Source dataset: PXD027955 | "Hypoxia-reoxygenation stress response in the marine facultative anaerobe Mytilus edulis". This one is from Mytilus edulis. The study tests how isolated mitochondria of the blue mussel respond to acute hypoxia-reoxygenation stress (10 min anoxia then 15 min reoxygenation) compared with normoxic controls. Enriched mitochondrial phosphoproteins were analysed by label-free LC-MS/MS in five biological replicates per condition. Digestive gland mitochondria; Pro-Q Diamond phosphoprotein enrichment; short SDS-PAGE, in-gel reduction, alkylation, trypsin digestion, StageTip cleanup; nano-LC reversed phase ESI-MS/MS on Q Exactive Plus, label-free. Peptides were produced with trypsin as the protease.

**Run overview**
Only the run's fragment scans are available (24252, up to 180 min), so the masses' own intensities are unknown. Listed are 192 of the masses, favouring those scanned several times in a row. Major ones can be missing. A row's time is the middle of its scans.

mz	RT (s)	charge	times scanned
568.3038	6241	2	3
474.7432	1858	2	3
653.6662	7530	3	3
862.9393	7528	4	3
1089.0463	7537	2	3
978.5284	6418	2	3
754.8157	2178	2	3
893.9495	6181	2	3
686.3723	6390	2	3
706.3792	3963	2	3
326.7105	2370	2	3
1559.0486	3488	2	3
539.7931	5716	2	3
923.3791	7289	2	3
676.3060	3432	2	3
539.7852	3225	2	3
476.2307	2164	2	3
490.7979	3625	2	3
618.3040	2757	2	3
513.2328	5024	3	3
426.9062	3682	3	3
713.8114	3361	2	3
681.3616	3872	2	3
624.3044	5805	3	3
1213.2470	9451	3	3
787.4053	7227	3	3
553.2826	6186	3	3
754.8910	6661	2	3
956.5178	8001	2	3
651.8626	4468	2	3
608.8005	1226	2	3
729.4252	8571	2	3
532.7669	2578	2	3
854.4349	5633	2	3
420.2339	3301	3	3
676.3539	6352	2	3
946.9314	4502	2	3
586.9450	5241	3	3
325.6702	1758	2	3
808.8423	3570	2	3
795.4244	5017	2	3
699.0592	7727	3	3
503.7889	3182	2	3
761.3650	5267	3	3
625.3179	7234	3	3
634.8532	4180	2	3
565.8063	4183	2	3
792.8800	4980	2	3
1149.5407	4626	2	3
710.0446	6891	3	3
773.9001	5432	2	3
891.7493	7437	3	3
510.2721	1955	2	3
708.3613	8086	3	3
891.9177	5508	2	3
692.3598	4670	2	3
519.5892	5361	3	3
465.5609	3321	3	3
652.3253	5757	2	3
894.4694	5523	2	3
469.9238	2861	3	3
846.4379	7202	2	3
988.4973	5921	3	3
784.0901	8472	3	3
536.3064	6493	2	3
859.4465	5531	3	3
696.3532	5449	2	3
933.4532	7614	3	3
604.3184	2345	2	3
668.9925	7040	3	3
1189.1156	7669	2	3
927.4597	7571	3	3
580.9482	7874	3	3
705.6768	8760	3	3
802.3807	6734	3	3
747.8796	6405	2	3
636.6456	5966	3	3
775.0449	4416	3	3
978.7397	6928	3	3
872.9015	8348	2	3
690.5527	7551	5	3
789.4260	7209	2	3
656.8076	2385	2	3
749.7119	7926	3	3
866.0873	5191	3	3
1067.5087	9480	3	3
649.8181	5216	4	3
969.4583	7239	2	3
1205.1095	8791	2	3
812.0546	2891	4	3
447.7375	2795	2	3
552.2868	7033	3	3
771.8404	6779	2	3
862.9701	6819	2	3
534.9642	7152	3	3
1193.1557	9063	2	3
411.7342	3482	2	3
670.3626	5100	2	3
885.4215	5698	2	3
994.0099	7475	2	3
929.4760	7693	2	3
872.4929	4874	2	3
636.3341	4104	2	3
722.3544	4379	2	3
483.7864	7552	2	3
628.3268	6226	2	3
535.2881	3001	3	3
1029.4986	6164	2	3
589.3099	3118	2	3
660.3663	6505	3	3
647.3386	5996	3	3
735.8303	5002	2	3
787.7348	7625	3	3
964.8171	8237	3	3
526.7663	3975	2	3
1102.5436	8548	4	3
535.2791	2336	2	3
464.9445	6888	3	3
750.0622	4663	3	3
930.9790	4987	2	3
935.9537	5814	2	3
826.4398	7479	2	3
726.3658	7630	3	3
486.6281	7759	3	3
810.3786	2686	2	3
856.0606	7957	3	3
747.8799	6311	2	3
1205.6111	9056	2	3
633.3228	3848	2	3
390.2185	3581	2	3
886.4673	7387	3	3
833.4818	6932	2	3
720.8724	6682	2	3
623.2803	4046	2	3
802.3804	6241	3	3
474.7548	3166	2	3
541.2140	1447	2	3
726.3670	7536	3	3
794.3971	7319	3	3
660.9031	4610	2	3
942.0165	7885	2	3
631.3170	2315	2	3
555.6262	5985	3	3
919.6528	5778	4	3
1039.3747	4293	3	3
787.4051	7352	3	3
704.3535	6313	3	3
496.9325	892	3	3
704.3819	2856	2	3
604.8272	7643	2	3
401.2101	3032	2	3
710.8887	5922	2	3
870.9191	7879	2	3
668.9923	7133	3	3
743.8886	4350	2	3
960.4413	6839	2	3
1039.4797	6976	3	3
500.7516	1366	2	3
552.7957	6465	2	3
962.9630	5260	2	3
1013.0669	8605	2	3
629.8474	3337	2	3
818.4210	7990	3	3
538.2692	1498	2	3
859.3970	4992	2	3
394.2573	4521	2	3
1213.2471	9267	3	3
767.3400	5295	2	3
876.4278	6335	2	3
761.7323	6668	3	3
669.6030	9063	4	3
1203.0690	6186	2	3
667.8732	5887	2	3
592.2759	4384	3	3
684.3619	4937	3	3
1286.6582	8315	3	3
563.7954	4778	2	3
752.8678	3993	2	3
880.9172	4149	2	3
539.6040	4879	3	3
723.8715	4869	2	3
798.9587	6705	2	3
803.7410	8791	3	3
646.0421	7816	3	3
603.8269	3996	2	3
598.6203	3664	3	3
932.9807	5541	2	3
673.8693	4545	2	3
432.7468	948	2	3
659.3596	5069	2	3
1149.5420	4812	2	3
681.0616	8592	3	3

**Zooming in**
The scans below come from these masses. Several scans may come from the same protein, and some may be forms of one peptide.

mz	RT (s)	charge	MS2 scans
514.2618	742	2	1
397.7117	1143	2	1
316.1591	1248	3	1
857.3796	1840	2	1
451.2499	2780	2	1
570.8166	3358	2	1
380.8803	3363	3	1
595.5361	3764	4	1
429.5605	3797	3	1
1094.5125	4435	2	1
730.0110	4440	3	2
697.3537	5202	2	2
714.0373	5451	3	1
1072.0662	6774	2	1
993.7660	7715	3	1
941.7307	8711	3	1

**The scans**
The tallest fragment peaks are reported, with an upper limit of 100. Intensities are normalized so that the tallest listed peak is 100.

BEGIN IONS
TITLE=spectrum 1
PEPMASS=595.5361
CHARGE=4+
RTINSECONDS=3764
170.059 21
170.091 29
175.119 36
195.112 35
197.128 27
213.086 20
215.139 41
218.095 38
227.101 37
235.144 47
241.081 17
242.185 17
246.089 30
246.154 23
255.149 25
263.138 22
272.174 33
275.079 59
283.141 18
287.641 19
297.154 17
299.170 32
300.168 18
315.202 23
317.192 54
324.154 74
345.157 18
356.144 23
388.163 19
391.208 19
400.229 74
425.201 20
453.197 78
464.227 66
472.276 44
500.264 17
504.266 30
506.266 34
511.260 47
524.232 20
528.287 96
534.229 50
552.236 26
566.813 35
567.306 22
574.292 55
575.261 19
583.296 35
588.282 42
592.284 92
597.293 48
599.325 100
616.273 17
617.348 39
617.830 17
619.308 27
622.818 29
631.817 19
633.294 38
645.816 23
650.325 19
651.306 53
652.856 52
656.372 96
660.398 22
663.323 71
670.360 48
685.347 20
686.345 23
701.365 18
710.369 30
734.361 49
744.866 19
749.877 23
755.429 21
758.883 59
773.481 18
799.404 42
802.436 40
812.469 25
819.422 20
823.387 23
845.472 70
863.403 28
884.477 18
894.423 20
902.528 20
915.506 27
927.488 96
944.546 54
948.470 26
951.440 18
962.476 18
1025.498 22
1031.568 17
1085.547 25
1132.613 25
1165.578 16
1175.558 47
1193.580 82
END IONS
Suggested sequence: ELGHDVKDEGLPPEEAAQM[Oxidation]AAR
Assignment confidence: 99%
From: SLC8A (MEDL_51639, A0A8S3U1S0)
Peak labels:
175.119  y1
246.154  y2
317.192  y3
464.227  y4
592.284  y5
663.323  y6
734.361  y7
863.403  y8
650.325  y12^2
552.236  b5
651.306  b6
894.423  b8
1193.580  b11
597.293  b11^2
645.816  b12^2
823.387  b15^2
300.168  y3-NH3
400.229  y4-CH4SO
528.287  y5-CH4SO
575.261  y5-NH3
599.325  y6-CH4SO
670.360  y7-CH4SO
799.404  y8-CH4SO
1025.498  y10-CH4SO
534.229  b5-H2O
633.294  b6-H2O
1175.558  b11-H2O
588.282  b11-H2O^2
685.347  b13-H2O^2
215.139  a2
1165.578  a11
324.154  internal-PPE
356.144  internal-PEE
453.197  internal-PPEE
524.232  internal-PPEEA

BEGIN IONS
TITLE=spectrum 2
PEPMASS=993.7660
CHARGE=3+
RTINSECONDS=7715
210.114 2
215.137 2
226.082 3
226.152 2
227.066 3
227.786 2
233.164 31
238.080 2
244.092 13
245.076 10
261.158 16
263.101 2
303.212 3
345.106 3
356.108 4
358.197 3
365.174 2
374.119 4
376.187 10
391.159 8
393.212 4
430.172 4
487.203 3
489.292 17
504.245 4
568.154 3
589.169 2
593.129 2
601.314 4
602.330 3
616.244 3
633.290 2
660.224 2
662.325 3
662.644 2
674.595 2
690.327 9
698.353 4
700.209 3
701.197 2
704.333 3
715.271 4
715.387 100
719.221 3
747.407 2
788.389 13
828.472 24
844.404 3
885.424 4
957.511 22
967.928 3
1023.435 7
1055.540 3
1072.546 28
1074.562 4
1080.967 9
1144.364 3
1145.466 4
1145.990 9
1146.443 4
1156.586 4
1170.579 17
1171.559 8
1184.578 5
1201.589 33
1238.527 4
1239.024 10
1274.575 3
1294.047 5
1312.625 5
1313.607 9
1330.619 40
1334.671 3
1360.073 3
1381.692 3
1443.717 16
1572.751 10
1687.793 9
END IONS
Suggested sequence: LFDQWEDNDEDELEEDELPEWKR
Assignment confidence: 99%
From: LRP chaperone MESD,LDLR chaperone boca (MEDL_36422, A0A8S3SQF4)
Peak labels:
303.212  y2
489.292  y3
715.387  y5
358.197  y5^2
828.472  y6
957.511  y7
1072.546  y8
1201.589  y9
1330.619  y10
1443.717  y11
1572.751  y12
1687.793  y13
844.404  y13^2
1023.435  y16^2
1080.967  y17^2
1145.466  y18^2
1238.527  y19^2
1360.073  y21^2
261.158  b2
376.187  b3
504.245  b4
690.327  b5
601.314  y4-NH3
698.353  y5-NH3
1184.578  y9-NH3
1312.625  y10-H2O
1313.607  y10-NH3
1294.047  y20-NH3^2
1146.443  b9-NH3
233.164  a2
662.325  a5
227.066  internal-ED-H2O
244.092  internal-DQ
245.076  internal-ED
263.101  internal-FD
345.106  internal-DND
356.108  internal-EDE-H2O
374.119  internal-EDE
391.159  internal-FDQ
430.172  internal-DQW
487.203  internal-EDEL
1239.024  y19^2 13C

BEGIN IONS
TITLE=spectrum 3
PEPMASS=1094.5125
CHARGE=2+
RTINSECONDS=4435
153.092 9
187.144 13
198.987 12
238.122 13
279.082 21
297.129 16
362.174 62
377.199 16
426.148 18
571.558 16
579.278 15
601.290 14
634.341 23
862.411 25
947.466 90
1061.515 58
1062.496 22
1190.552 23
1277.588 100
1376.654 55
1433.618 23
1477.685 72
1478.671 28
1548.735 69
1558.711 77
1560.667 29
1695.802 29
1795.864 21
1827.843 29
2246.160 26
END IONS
Suggested sequence: TLM[Oxidation]MFATVSENPSEKETEK
Assignment confidence: 98%
From: LRP chaperone MESD,LDLR chaperone boca (MEDL_36422, A0A8S3SQF4)
Peak labels:
377.199  y3
634.341  y5
947.466  y8
1061.515  y9
1190.552  y10
1277.588  y11
1376.654  y12
1477.685  y13
1548.735  y14
1695.802  y15
362.174  b3
187.144  a2
279.082  internal-M[Oxidation]M
426.148  internal-M[Oxidation]MF

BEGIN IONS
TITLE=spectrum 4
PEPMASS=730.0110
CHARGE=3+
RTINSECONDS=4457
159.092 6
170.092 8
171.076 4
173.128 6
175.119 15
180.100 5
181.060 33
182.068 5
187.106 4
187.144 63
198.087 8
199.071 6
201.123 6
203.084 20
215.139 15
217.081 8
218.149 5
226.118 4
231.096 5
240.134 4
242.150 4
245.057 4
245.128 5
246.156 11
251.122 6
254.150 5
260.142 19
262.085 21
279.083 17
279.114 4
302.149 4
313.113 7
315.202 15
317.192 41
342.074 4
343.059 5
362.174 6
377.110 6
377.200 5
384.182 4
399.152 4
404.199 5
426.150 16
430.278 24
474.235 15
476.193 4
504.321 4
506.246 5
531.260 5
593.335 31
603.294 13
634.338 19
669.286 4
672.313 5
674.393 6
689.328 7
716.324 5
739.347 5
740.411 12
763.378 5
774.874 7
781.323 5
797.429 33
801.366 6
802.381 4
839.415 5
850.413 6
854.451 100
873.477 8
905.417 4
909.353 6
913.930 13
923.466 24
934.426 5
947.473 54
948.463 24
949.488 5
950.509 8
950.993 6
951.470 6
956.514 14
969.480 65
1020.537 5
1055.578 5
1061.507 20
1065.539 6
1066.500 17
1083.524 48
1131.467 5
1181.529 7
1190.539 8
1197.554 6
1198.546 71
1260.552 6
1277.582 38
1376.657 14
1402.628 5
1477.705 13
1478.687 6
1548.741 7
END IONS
The same neutral mass as scan 3, in a different charge state and at about the same time. The peaks in common include scan 3's y5, y8, y9, y10, y11, y12, y13 and y14.
Suggested sequence: TLM[Oxidation]MFATVSENPSEKETEK
Assignment confidence: 98%
From: LRP chaperone MESD,LDLR chaperone boca (MEDL_36422, A0A8S3SQF4)
Peak labels:
377.200  y3
506.246  y4
634.338  y5
763.378  y6
850.413  y7
947.473  y8
474.235  y8^2
1061.507  y9
531.260  y9^2
1190.539  y10
1277.582  y11
1376.657  y12
1477.705  y13
739.347  y13^2
1548.741  y14
774.874  y14^2
913.930  y16^2
215.139  b2
362.174  b3
180.100  y3-H2O^2
1260.552  y11-NH3
839.415  y15-H2O^2
905.417  y16-NH3^2
187.144  a2
426.150  internal-M[Oxidation]MF

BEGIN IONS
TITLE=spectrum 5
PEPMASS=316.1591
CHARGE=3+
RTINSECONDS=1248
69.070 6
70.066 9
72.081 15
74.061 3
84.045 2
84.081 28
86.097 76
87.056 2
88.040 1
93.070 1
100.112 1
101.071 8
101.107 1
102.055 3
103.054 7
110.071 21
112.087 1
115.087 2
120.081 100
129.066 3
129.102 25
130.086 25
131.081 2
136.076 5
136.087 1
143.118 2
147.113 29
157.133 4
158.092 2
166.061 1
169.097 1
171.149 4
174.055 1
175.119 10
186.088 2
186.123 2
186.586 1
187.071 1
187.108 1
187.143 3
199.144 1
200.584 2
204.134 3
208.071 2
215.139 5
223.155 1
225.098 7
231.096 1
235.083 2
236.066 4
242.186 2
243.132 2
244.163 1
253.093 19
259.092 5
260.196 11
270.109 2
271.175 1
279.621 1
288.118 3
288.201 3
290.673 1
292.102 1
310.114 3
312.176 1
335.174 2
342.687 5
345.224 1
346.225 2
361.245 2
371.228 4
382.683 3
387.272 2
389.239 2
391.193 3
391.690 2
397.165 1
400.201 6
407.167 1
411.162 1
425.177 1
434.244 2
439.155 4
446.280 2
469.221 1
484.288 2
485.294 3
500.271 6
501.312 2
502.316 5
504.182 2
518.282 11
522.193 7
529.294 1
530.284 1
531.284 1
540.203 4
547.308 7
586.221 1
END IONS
Suggested sequence: FDHGETIK
Assignment confidence: 95%
From: SLC8A (MEDL_51639, A0A8S3U1S0)
Peak labels:
147.113  y1
74.061  y1^2
260.196  y2
361.245  y3
547.308  y5
342.687  y6^2
400.201  y7^2
200.584  b3^2
586.221  b5
129.102  y1-H2O
130.086  y1-NH3
242.186  y2-H2O
529.294  y5-H2O
530.284  y5-NH3
391.193  y7-H2O^2
391.690  y7-NH3^2
187.071  internal-GE
187.143  internal-TI-CO
215.139  internal-TI
225.098  internal-DH-CO
231.096  internal-ET
253.093  internal-DH
270.109  internal-GET-H2O
288.118  internal-GET
310.114  internal-DHG
425.177  internal-HGET
439.155  internal-DHGE
84.045  immonium E-H2O
84.081  immonium K-NH3
86.097  immonium L/I
88.040  immonium D
101.107  immonium K
102.055  immonium E
110.071  immonium H
120.081  immonium F

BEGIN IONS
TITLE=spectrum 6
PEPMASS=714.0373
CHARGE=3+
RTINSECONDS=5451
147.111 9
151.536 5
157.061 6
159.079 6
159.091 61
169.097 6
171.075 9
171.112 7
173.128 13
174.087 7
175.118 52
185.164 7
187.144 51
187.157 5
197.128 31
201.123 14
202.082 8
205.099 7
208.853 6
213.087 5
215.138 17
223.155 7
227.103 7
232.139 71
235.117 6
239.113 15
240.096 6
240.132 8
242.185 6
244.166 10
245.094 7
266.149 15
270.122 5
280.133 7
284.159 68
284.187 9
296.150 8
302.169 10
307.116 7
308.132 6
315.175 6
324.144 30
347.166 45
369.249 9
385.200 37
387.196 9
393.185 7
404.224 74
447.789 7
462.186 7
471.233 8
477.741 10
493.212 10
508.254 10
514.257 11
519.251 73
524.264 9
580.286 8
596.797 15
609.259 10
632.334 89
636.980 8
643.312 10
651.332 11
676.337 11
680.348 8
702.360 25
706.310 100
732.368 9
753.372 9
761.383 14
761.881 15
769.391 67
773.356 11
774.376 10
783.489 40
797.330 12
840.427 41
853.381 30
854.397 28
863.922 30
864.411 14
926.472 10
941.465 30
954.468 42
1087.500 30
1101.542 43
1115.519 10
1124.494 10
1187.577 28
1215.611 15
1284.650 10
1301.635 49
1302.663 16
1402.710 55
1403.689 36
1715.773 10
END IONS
Suggested sequence: ITSLWHTSLFNAHIDTQR
Assignment confidence: 99%
From: LRP chaperone MESD,LDLR chaperone boca (MEDL_36422, A0A8S3SQF4)
Peak labels:
175.118  y1
404.224  y3
519.251  y4
632.334  y5
769.391  y6
385.200  y6^2
840.427  y7
954.468  y8
477.741  y8^2
1101.542  y9
651.332  y11^2
1402.710  y12
676.337  y17^3
215.138  b2
302.169  b3
926.472  b8
387.196  y3-NH3
761.383  y13-H2O^2
197.128  b2-H2O
284.159  b3-H2O
187.144  a2
173.128  internal-SL-CO
201.123  internal-SL
239.113  internal-HT
296.150  internal-WH-CO
324.144  internal-WH
524.264  internal-SLWH
159.091  immonium W
761.881  y13-H2O^2 13C

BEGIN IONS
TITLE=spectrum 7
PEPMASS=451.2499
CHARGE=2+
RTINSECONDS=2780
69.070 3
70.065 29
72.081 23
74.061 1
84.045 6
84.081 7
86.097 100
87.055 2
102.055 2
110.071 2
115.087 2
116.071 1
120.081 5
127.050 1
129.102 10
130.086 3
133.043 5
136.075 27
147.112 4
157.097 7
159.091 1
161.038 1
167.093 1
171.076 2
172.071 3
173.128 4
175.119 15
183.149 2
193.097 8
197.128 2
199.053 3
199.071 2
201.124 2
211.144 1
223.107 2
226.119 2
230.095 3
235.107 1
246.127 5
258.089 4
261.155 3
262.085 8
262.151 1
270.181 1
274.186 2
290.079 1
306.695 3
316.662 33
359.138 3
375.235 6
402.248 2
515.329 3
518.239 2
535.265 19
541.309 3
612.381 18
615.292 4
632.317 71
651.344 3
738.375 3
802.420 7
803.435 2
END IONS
Suggested sequence: VGIPC[Carbamidomethyl]TVR
Assignment confidence: 99%
From: SLC8A (MEDL_51639, A0A8S3U1S0)
Peak labels:
175.119  y1
274.186  y2
375.235  y3
535.265  y4
632.317  y5
316.662  y5^2
802.420  y7
157.097  b2
270.181  b3
518.239  y4-NH3
615.292  y5-NH3
129.102  a2
173.128  internal-TV-CO
183.149  internal-IP-CO
201.124  internal-TV
211.144  internal-IP
230.095  internal-PC[Carbamidomethyl]-CO
258.089  internal-PC[Carbamidomethyl]
262.085  internal-C[Carbamidomethyl]T
359.138  internal-PC[Carbamidomethyl]T
70.065  immonium P
72.081  immonium V
74.061  immonium T
86.097  immonium L/I
133.043  immonium C(cam)

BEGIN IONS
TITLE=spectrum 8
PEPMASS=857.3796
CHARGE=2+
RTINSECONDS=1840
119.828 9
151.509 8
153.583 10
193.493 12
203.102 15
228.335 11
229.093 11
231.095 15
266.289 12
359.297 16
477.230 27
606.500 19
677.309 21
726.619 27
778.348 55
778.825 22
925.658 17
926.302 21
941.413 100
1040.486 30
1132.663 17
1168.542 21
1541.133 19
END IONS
Suggested sequence: TENNSQVYTAESNEK
Assignment confidence: 99%
From: PH domain-containing protein (MEDL_9874, A0A8S3QH73)
Peak labels:
477.230  y4
677.309  y6
778.348  y7
941.413  y8
1040.486  y9
1168.542  y10
231.095  b2
203.102  a2
229.093  internal-NN

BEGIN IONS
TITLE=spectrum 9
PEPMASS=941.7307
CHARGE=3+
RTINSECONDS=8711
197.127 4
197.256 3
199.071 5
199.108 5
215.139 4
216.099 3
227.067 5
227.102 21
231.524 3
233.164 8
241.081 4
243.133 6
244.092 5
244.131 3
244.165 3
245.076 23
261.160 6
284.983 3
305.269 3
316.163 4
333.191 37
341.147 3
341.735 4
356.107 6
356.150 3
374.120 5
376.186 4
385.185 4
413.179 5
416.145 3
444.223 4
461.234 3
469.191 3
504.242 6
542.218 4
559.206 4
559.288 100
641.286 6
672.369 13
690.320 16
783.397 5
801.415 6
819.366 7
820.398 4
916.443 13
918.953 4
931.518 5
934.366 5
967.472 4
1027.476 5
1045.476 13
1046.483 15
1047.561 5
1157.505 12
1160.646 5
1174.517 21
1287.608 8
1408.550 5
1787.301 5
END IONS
Compared with scan 2, the neutral mass is about 156.11 Da lighter. The peaks in common include scan 2's b2, b3, b4 and b5. Shifted by that mass: scan 2's y3 to 333.191 (y2 here), y5 to 559.288 (y4 here), y6 to 672.369 (y5 here), y7 to 801.415 (y6 here), y8 to 916.443 (y7 here).
Suggested sequence: LFDQWEDNDEDELEEDELPEWK
Assignment confidence: 99%
From: LRP chaperone MESD,LDLR chaperone boca (MEDL_36422, A0A8S3SQF4)
Peak labels:
333.191  y2
559.288  y4
672.369  y5
801.415  y6
916.443  y7
1045.476  y8
1174.517  y9
1287.608  y10
261.160  b2
376.186  b3
504.242  b4
690.320  b5
819.366  b6
316.163  y2-NH3
444.223  y3-H2O
783.397  y6-H2O
1027.476  y8-H2O
1157.505  y9-NH3
233.164  a2
199.108  internal-PE-CO
215.139  internal-EL-CO
216.099  internal-DQ-CO
227.067  internal-ED-H2O
227.102  internal-PE
243.133  internal-EL
244.092  internal-DQ
245.076  internal-ED
356.107  internal-EDE-H2O
374.120  internal-EDE
413.179  internal-PEW
1046.483  y8 13C

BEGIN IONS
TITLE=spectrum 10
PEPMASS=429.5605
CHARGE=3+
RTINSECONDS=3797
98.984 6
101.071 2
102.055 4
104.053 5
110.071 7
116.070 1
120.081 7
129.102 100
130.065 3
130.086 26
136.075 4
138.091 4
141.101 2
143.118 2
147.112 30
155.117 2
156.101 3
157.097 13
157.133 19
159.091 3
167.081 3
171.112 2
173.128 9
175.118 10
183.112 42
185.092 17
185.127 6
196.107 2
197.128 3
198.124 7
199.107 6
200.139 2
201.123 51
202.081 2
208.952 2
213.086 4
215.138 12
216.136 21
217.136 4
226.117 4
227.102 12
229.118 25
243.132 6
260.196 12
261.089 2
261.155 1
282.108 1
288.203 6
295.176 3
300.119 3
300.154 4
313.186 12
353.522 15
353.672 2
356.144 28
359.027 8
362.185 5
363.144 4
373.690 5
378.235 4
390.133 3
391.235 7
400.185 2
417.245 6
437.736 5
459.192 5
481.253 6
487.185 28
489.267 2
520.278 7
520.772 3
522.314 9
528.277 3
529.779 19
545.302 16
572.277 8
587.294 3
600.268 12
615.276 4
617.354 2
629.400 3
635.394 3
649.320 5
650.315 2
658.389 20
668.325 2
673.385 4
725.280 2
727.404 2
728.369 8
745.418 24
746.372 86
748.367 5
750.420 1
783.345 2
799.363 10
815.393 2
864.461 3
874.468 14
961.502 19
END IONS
Suggested sequence: LDPSKPEEMIK
Assignment confidence: 99%
From: LRP chaperone MESD,LDLR chaperone boca (MEDL_36422, A0A8S3SQF4)
Peak labels:
147.112  y1
260.196  y2
391.235  y3
520.278  y4
649.320  y5
746.372  y6
373.690  y6^2
874.468  y7
437.736  y7^2
961.502  y8
481.253  y8^2
529.779  y9^2
353.522  y9^3
587.294  y10^2
229.118  b2
129.102  y1-H2O
130.086  y1-NH3
728.369  y6-H2O
520.772  y9-H2O^2
201.123  a2
282.108  internal-DPS-H2O
295.176  internal-PSK-H2O
300.119  internal-DPS
313.186  internal-PSK
356.144  internal-PEE
390.133  internal-EEM
487.185  internal-PEEM
600.268  internal-PEEMI
668.325  internal-PSKPEE
102.055  immonium E
104.053  immonium M

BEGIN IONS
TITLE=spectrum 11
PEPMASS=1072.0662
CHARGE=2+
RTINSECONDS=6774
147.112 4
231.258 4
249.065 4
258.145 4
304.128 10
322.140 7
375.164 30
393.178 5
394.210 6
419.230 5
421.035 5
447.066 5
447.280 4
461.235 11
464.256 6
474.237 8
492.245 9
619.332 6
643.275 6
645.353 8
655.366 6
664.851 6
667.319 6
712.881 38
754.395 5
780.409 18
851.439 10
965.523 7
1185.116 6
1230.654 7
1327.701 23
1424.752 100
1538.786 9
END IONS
Suggested sequence: SFSAVINPPQAC[Carbamidomethyl]ILAIGGAEK
Assignment confidence: 99%
From: DLAT (MEDL_46660, A0A8S3TYU9)
Peak labels:
147.112  y1
461.235  y5
645.353  y7
1230.654  y12
1327.701  y13
1424.752  y14
712.881  y14^2
1538.786  y15
322.140  b3
393.178  b4
492.245  b5
258.145  y2-H2O
304.128  b3-H2O
375.164  b4-H2O
474.237  b5-H2O
394.210  internal-PPQA
667.319  internal-PPQAC[Carbamidomethyl]I

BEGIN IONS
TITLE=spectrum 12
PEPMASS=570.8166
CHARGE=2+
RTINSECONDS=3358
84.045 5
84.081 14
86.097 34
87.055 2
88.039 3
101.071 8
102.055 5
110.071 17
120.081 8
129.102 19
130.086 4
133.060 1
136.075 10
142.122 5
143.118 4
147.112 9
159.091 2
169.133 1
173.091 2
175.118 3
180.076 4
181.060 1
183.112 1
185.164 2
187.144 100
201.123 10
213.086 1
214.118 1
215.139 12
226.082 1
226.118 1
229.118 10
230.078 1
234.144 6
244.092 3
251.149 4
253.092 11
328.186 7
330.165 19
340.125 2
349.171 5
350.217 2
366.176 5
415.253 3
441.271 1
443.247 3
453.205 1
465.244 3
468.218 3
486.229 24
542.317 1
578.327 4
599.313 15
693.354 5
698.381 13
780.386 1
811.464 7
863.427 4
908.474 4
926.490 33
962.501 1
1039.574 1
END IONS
Suggested sequence: TIDIVIHDSK
Assignment confidence: 99%
From: SLC8A (MEDL_51639, A0A8S3U1S0)
Peak labels:
147.112  y1
234.144  y2
349.171  y3
486.229  y4
599.313  y5
698.381  y6
811.464  y7
926.490  y8
1039.574  y9
215.139  b2
330.165  b3
443.247  b4
542.317  b5
129.102  y1-H2O
130.086  y1-NH3
468.218  y4-H2O
908.474  y8-H2O
187.144  a2
415.253  a4
201.123  internal-ID-CO
229.118  internal-ID
251.149  internal-IH
253.092  internal-HD
328.186  internal-DIV
340.125  internal-HDS
350.217  internal-VIH
366.176  internal-IHD
441.271  internal-IDIV
453.205  internal-IHDS
465.244  internal-VIHD
84.081  immonium K-NH3
86.097  immonium L/I
88.039  immonium D
110.071  immonium H

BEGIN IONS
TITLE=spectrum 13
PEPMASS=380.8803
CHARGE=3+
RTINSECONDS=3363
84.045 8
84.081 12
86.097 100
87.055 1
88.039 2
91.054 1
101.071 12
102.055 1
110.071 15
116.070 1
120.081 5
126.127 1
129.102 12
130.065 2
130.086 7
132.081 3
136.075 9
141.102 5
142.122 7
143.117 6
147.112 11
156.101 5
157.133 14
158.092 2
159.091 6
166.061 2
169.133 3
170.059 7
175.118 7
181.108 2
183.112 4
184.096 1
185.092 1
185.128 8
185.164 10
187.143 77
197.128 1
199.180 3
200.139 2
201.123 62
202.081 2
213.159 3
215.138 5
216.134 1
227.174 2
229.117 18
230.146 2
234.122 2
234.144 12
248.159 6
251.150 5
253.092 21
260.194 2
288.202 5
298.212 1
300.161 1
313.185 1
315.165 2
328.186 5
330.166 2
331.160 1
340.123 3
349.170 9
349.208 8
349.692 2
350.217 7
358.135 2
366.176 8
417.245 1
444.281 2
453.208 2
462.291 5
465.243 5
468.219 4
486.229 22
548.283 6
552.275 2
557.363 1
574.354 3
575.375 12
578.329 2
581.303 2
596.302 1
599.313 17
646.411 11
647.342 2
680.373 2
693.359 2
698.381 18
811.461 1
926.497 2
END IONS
Same neutral mass as scan 12, at another charge and at about the same time. The peaks in common include scan 12's y1, y2, y3, y4, y5, y6, y7 and y8.
Suggested sequence: TIDIVIHDSK
Assignment confidence: 99%
From: SLC8A (MEDL_51639, A0A8S3U1S0)
Peak labels:
147.112  y1
234.144  y2
349.170  y3
486.229  y4
599.313  y5
300.161  y5^2
698.381  y6
349.692  y6^2
811.461  y7
926.497  y8
215.138  b2
330.166  b3
129.102  y1-H2O
130.086  y1-NH3
216.134  y2-H2O
331.160  y3-H2O
468.219  y4-H2O
581.303  y5-H2O
680.373  y6-H2O
197.128  b2-H2O
187.143  a2
185.164  internal-IV-CO
201.123  internal-ID-CO
213.159  internal-IV
229.117  internal-ID
251.150  internal-IH
253.092  internal-HD
328.186  internal-DIV
340.123  internal-HDS
350.217  internal-VIH
366.176  internal-IHD
453.208  internal-IHDS
465.243  internal-VIHD
84.081  immonium K-NH3
86.097  immonium L/I
88.039  immonium D
110.071  immonium H

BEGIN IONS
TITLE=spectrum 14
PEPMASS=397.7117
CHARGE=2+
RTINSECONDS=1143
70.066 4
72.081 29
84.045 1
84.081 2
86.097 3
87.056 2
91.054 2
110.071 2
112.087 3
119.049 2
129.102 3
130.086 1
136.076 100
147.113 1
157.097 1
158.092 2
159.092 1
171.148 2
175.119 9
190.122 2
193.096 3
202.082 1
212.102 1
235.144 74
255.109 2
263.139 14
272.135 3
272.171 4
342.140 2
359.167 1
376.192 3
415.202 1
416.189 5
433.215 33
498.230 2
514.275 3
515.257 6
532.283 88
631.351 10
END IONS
Suggested sequence: YVVGSNR
Assignment confidence: 99%
From: LRP chaperone MESD,LDLR chaperone boca (MEDL_36422, A0A8S3SQF4)
Peak labels:
175.119  y1
376.192  y3
433.215  y4
532.283  y5
631.351  y6
263.139  b2
158.092  y1-NH3
272.135  y2-NH3
359.167  y3-NH3
415.202  y4-H2O
416.189  y4-NH3
514.275  y5-H2O
515.257  y5-NH3
235.144  a2
129.102  internal-VG-CO
157.097  internal-VG
202.082  internal-SN
72.081  immonium V
87.056  immonium N
112.087  immonium R-NH3
136.076  immonium Y

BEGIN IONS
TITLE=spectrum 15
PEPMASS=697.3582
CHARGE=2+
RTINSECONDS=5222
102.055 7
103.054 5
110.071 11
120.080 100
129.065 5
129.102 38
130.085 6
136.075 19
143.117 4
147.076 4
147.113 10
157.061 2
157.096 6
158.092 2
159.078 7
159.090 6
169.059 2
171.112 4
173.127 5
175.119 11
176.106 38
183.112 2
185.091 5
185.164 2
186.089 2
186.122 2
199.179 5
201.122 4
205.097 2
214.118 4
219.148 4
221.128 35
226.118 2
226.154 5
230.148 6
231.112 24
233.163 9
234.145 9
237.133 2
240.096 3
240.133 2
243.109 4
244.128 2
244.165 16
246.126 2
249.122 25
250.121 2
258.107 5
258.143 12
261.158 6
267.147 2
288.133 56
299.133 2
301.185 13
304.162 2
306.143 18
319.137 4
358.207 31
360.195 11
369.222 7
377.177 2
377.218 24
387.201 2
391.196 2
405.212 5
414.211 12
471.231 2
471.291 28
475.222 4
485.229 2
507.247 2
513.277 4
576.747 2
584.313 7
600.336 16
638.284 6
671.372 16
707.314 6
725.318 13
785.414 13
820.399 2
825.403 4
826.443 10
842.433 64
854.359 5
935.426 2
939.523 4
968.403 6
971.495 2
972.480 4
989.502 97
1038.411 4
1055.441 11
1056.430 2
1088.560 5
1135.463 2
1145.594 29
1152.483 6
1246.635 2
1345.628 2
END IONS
Suggested sequence: FTGVFGNAELGGPK
Assignment confidence: 99%
From: SLC8A (MEDL_51639, A0A8S3U1S0)
Peak labels:
147.113  y1
244.165  y2
301.185  y3
358.207  y4
471.291  y5
600.336  y6
671.372  y7
785.414  y8
842.433  y9
989.502  y10
1088.560  y11
1145.594  y12
1246.635  y13
249.122  b2
306.143  b3
405.212  b4
129.102  y1-H2O
130.085  y1-NH3
226.154  y2-H2O
825.403  y9-NH3
971.495  y10-H2O
972.480  y10-NH3
231.112  b2-H2O
288.133  b3-H2O
387.201  b4-H2O
221.128  a2
377.218  a4
143.117  internal-LG-CO
157.096  internal-GV
159.078  internal-TG
171.112  internal-LG
205.097  internal-FG
240.133  internal-TGV-H2O
243.109  internal-GNA
258.143  internal-TGV
304.162  internal-GVF
319.137  internal-FGN
102.055  immonium E
120.080  immonium F

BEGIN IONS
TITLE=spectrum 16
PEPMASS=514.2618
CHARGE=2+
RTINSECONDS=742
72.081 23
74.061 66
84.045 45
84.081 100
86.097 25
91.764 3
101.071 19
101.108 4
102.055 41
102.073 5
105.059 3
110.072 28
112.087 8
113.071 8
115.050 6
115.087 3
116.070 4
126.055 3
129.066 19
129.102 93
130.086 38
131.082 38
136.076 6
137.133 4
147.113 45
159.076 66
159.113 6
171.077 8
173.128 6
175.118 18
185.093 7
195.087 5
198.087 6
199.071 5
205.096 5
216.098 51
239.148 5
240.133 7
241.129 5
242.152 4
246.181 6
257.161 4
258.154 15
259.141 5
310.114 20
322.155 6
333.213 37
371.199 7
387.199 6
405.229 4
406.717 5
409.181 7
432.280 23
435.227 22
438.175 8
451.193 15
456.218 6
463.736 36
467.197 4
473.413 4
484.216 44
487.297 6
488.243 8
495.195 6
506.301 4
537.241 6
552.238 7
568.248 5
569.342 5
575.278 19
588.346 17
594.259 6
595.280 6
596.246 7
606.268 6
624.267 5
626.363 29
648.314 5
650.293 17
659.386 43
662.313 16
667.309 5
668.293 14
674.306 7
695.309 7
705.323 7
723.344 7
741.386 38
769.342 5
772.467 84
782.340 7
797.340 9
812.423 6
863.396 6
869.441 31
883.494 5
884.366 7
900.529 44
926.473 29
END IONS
Suggested sequence: TGGADGHVSVK
Assignment confidence: 99%
From: SLC8A (MEDL_51639, A0A8S3U1S0)
Peak labels:
147.113  y1
246.181  y2
333.213  y3
432.280  y4
569.342  y5
626.363  y6
741.386  y7
371.199  y7^2
812.423  y8
406.717  y8^2
869.441  y9
435.227  y9^2
926.473  y10
463.736  y10^2
159.076  b2
216.098  b3
596.246  b7
695.309  b8
782.340  b9
129.102  y1-H2O
130.086  y1-NH3
198.087  b3-H2O
863.396  b10-H2O
74.061  a1
131.082  a2
568.248  a7
310.114  internal-DGH
409.181  internal-DGHV
72.081  immonium V
84.081  immonium K-NH3
101.108  immonium K
110.072  immonium H

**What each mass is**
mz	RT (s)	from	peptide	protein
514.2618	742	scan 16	TGGADGHVSVK	SLC8A (A0A8S3U1S0)
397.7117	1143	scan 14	YVVGSNR	LRP chaperone MESD,LDLR chaperone boca (A0A8S3SQF4)
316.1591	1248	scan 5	FDHGETIK	SLC8A (A0A8S3U1S0)
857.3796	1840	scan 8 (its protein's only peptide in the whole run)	TENNSQVYTAESNEK	PH domain-containing protein (A0A8S3QH73) (rests on one peptide)
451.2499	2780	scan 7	VGIPC[Carbamidomethyl]TVR	SLC8A (A0A8S3U1S0)
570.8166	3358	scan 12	TIDIVIHDSK	SLC8A (A0A8S3U1S0)
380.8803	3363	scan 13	TIDIVIHDSK	SLC8A (A0A8S3U1S0)
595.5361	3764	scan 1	ELGHDVKDEGLPPEEAAQM[Oxidation]AAR	SLC8A (A0A8S3U1S0)
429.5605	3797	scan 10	LDPSKPEEMIK	LRP chaperone MESD,LDLR chaperone boca (A0A8S3SQF4)
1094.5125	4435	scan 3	TLM[Oxidation]MFATVSENPSEKETEK	LRP chaperone MESD,LDLR chaperone boca (A0A8S3SQF4)
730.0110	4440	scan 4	TLM[Oxidation]MFATVSENPSEKETEK	LRP chaperone MESD,LDLR chaperone boca (A0A8S3SQF4)
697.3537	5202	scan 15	FTGVFGNAELGGPK	SLC8A (A0A8S3U1S0)
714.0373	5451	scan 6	ITSLWHTSLFNAHIDTQR	LRP chaperone MESD,LDLR chaperone boca (A0A8S3SQF4)
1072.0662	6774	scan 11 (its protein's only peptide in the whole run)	SFSAVINPPQAC[Carbamidomethyl]ILAIGGAEK	DLAT (A0A8S3TYU9) (rests on one peptide)
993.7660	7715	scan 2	LFDQWEDNDEDELEEDELPEWKR	LRP chaperone MESD,LDLR chaperone boca (A0A8S3SQF4)
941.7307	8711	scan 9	LFDQWEDNDEDELEEDELPEWK	LRP chaperone MESD,LDLR chaperone boca (A0A8S3SQF4)

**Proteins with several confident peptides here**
- Scans 1, 5, 7, 12, 13, 15 and 16: 6 peptides of SLC8A (MEDL_51639, A0A8S3U1S0). These scans cover residues 223-244, 339-346, 455-465, 488-505 and 717-730 of its 762 residues.
- Scans 2, 3, 4, 6, 9, 10 and 14: 6 peptides of LRP chaperone MESD,LDLR chaperone boca (MEDL_36422, A0A8S3SQF4). These scans cover residues 58-80, 90-100 and 107-150 of its 240 residues.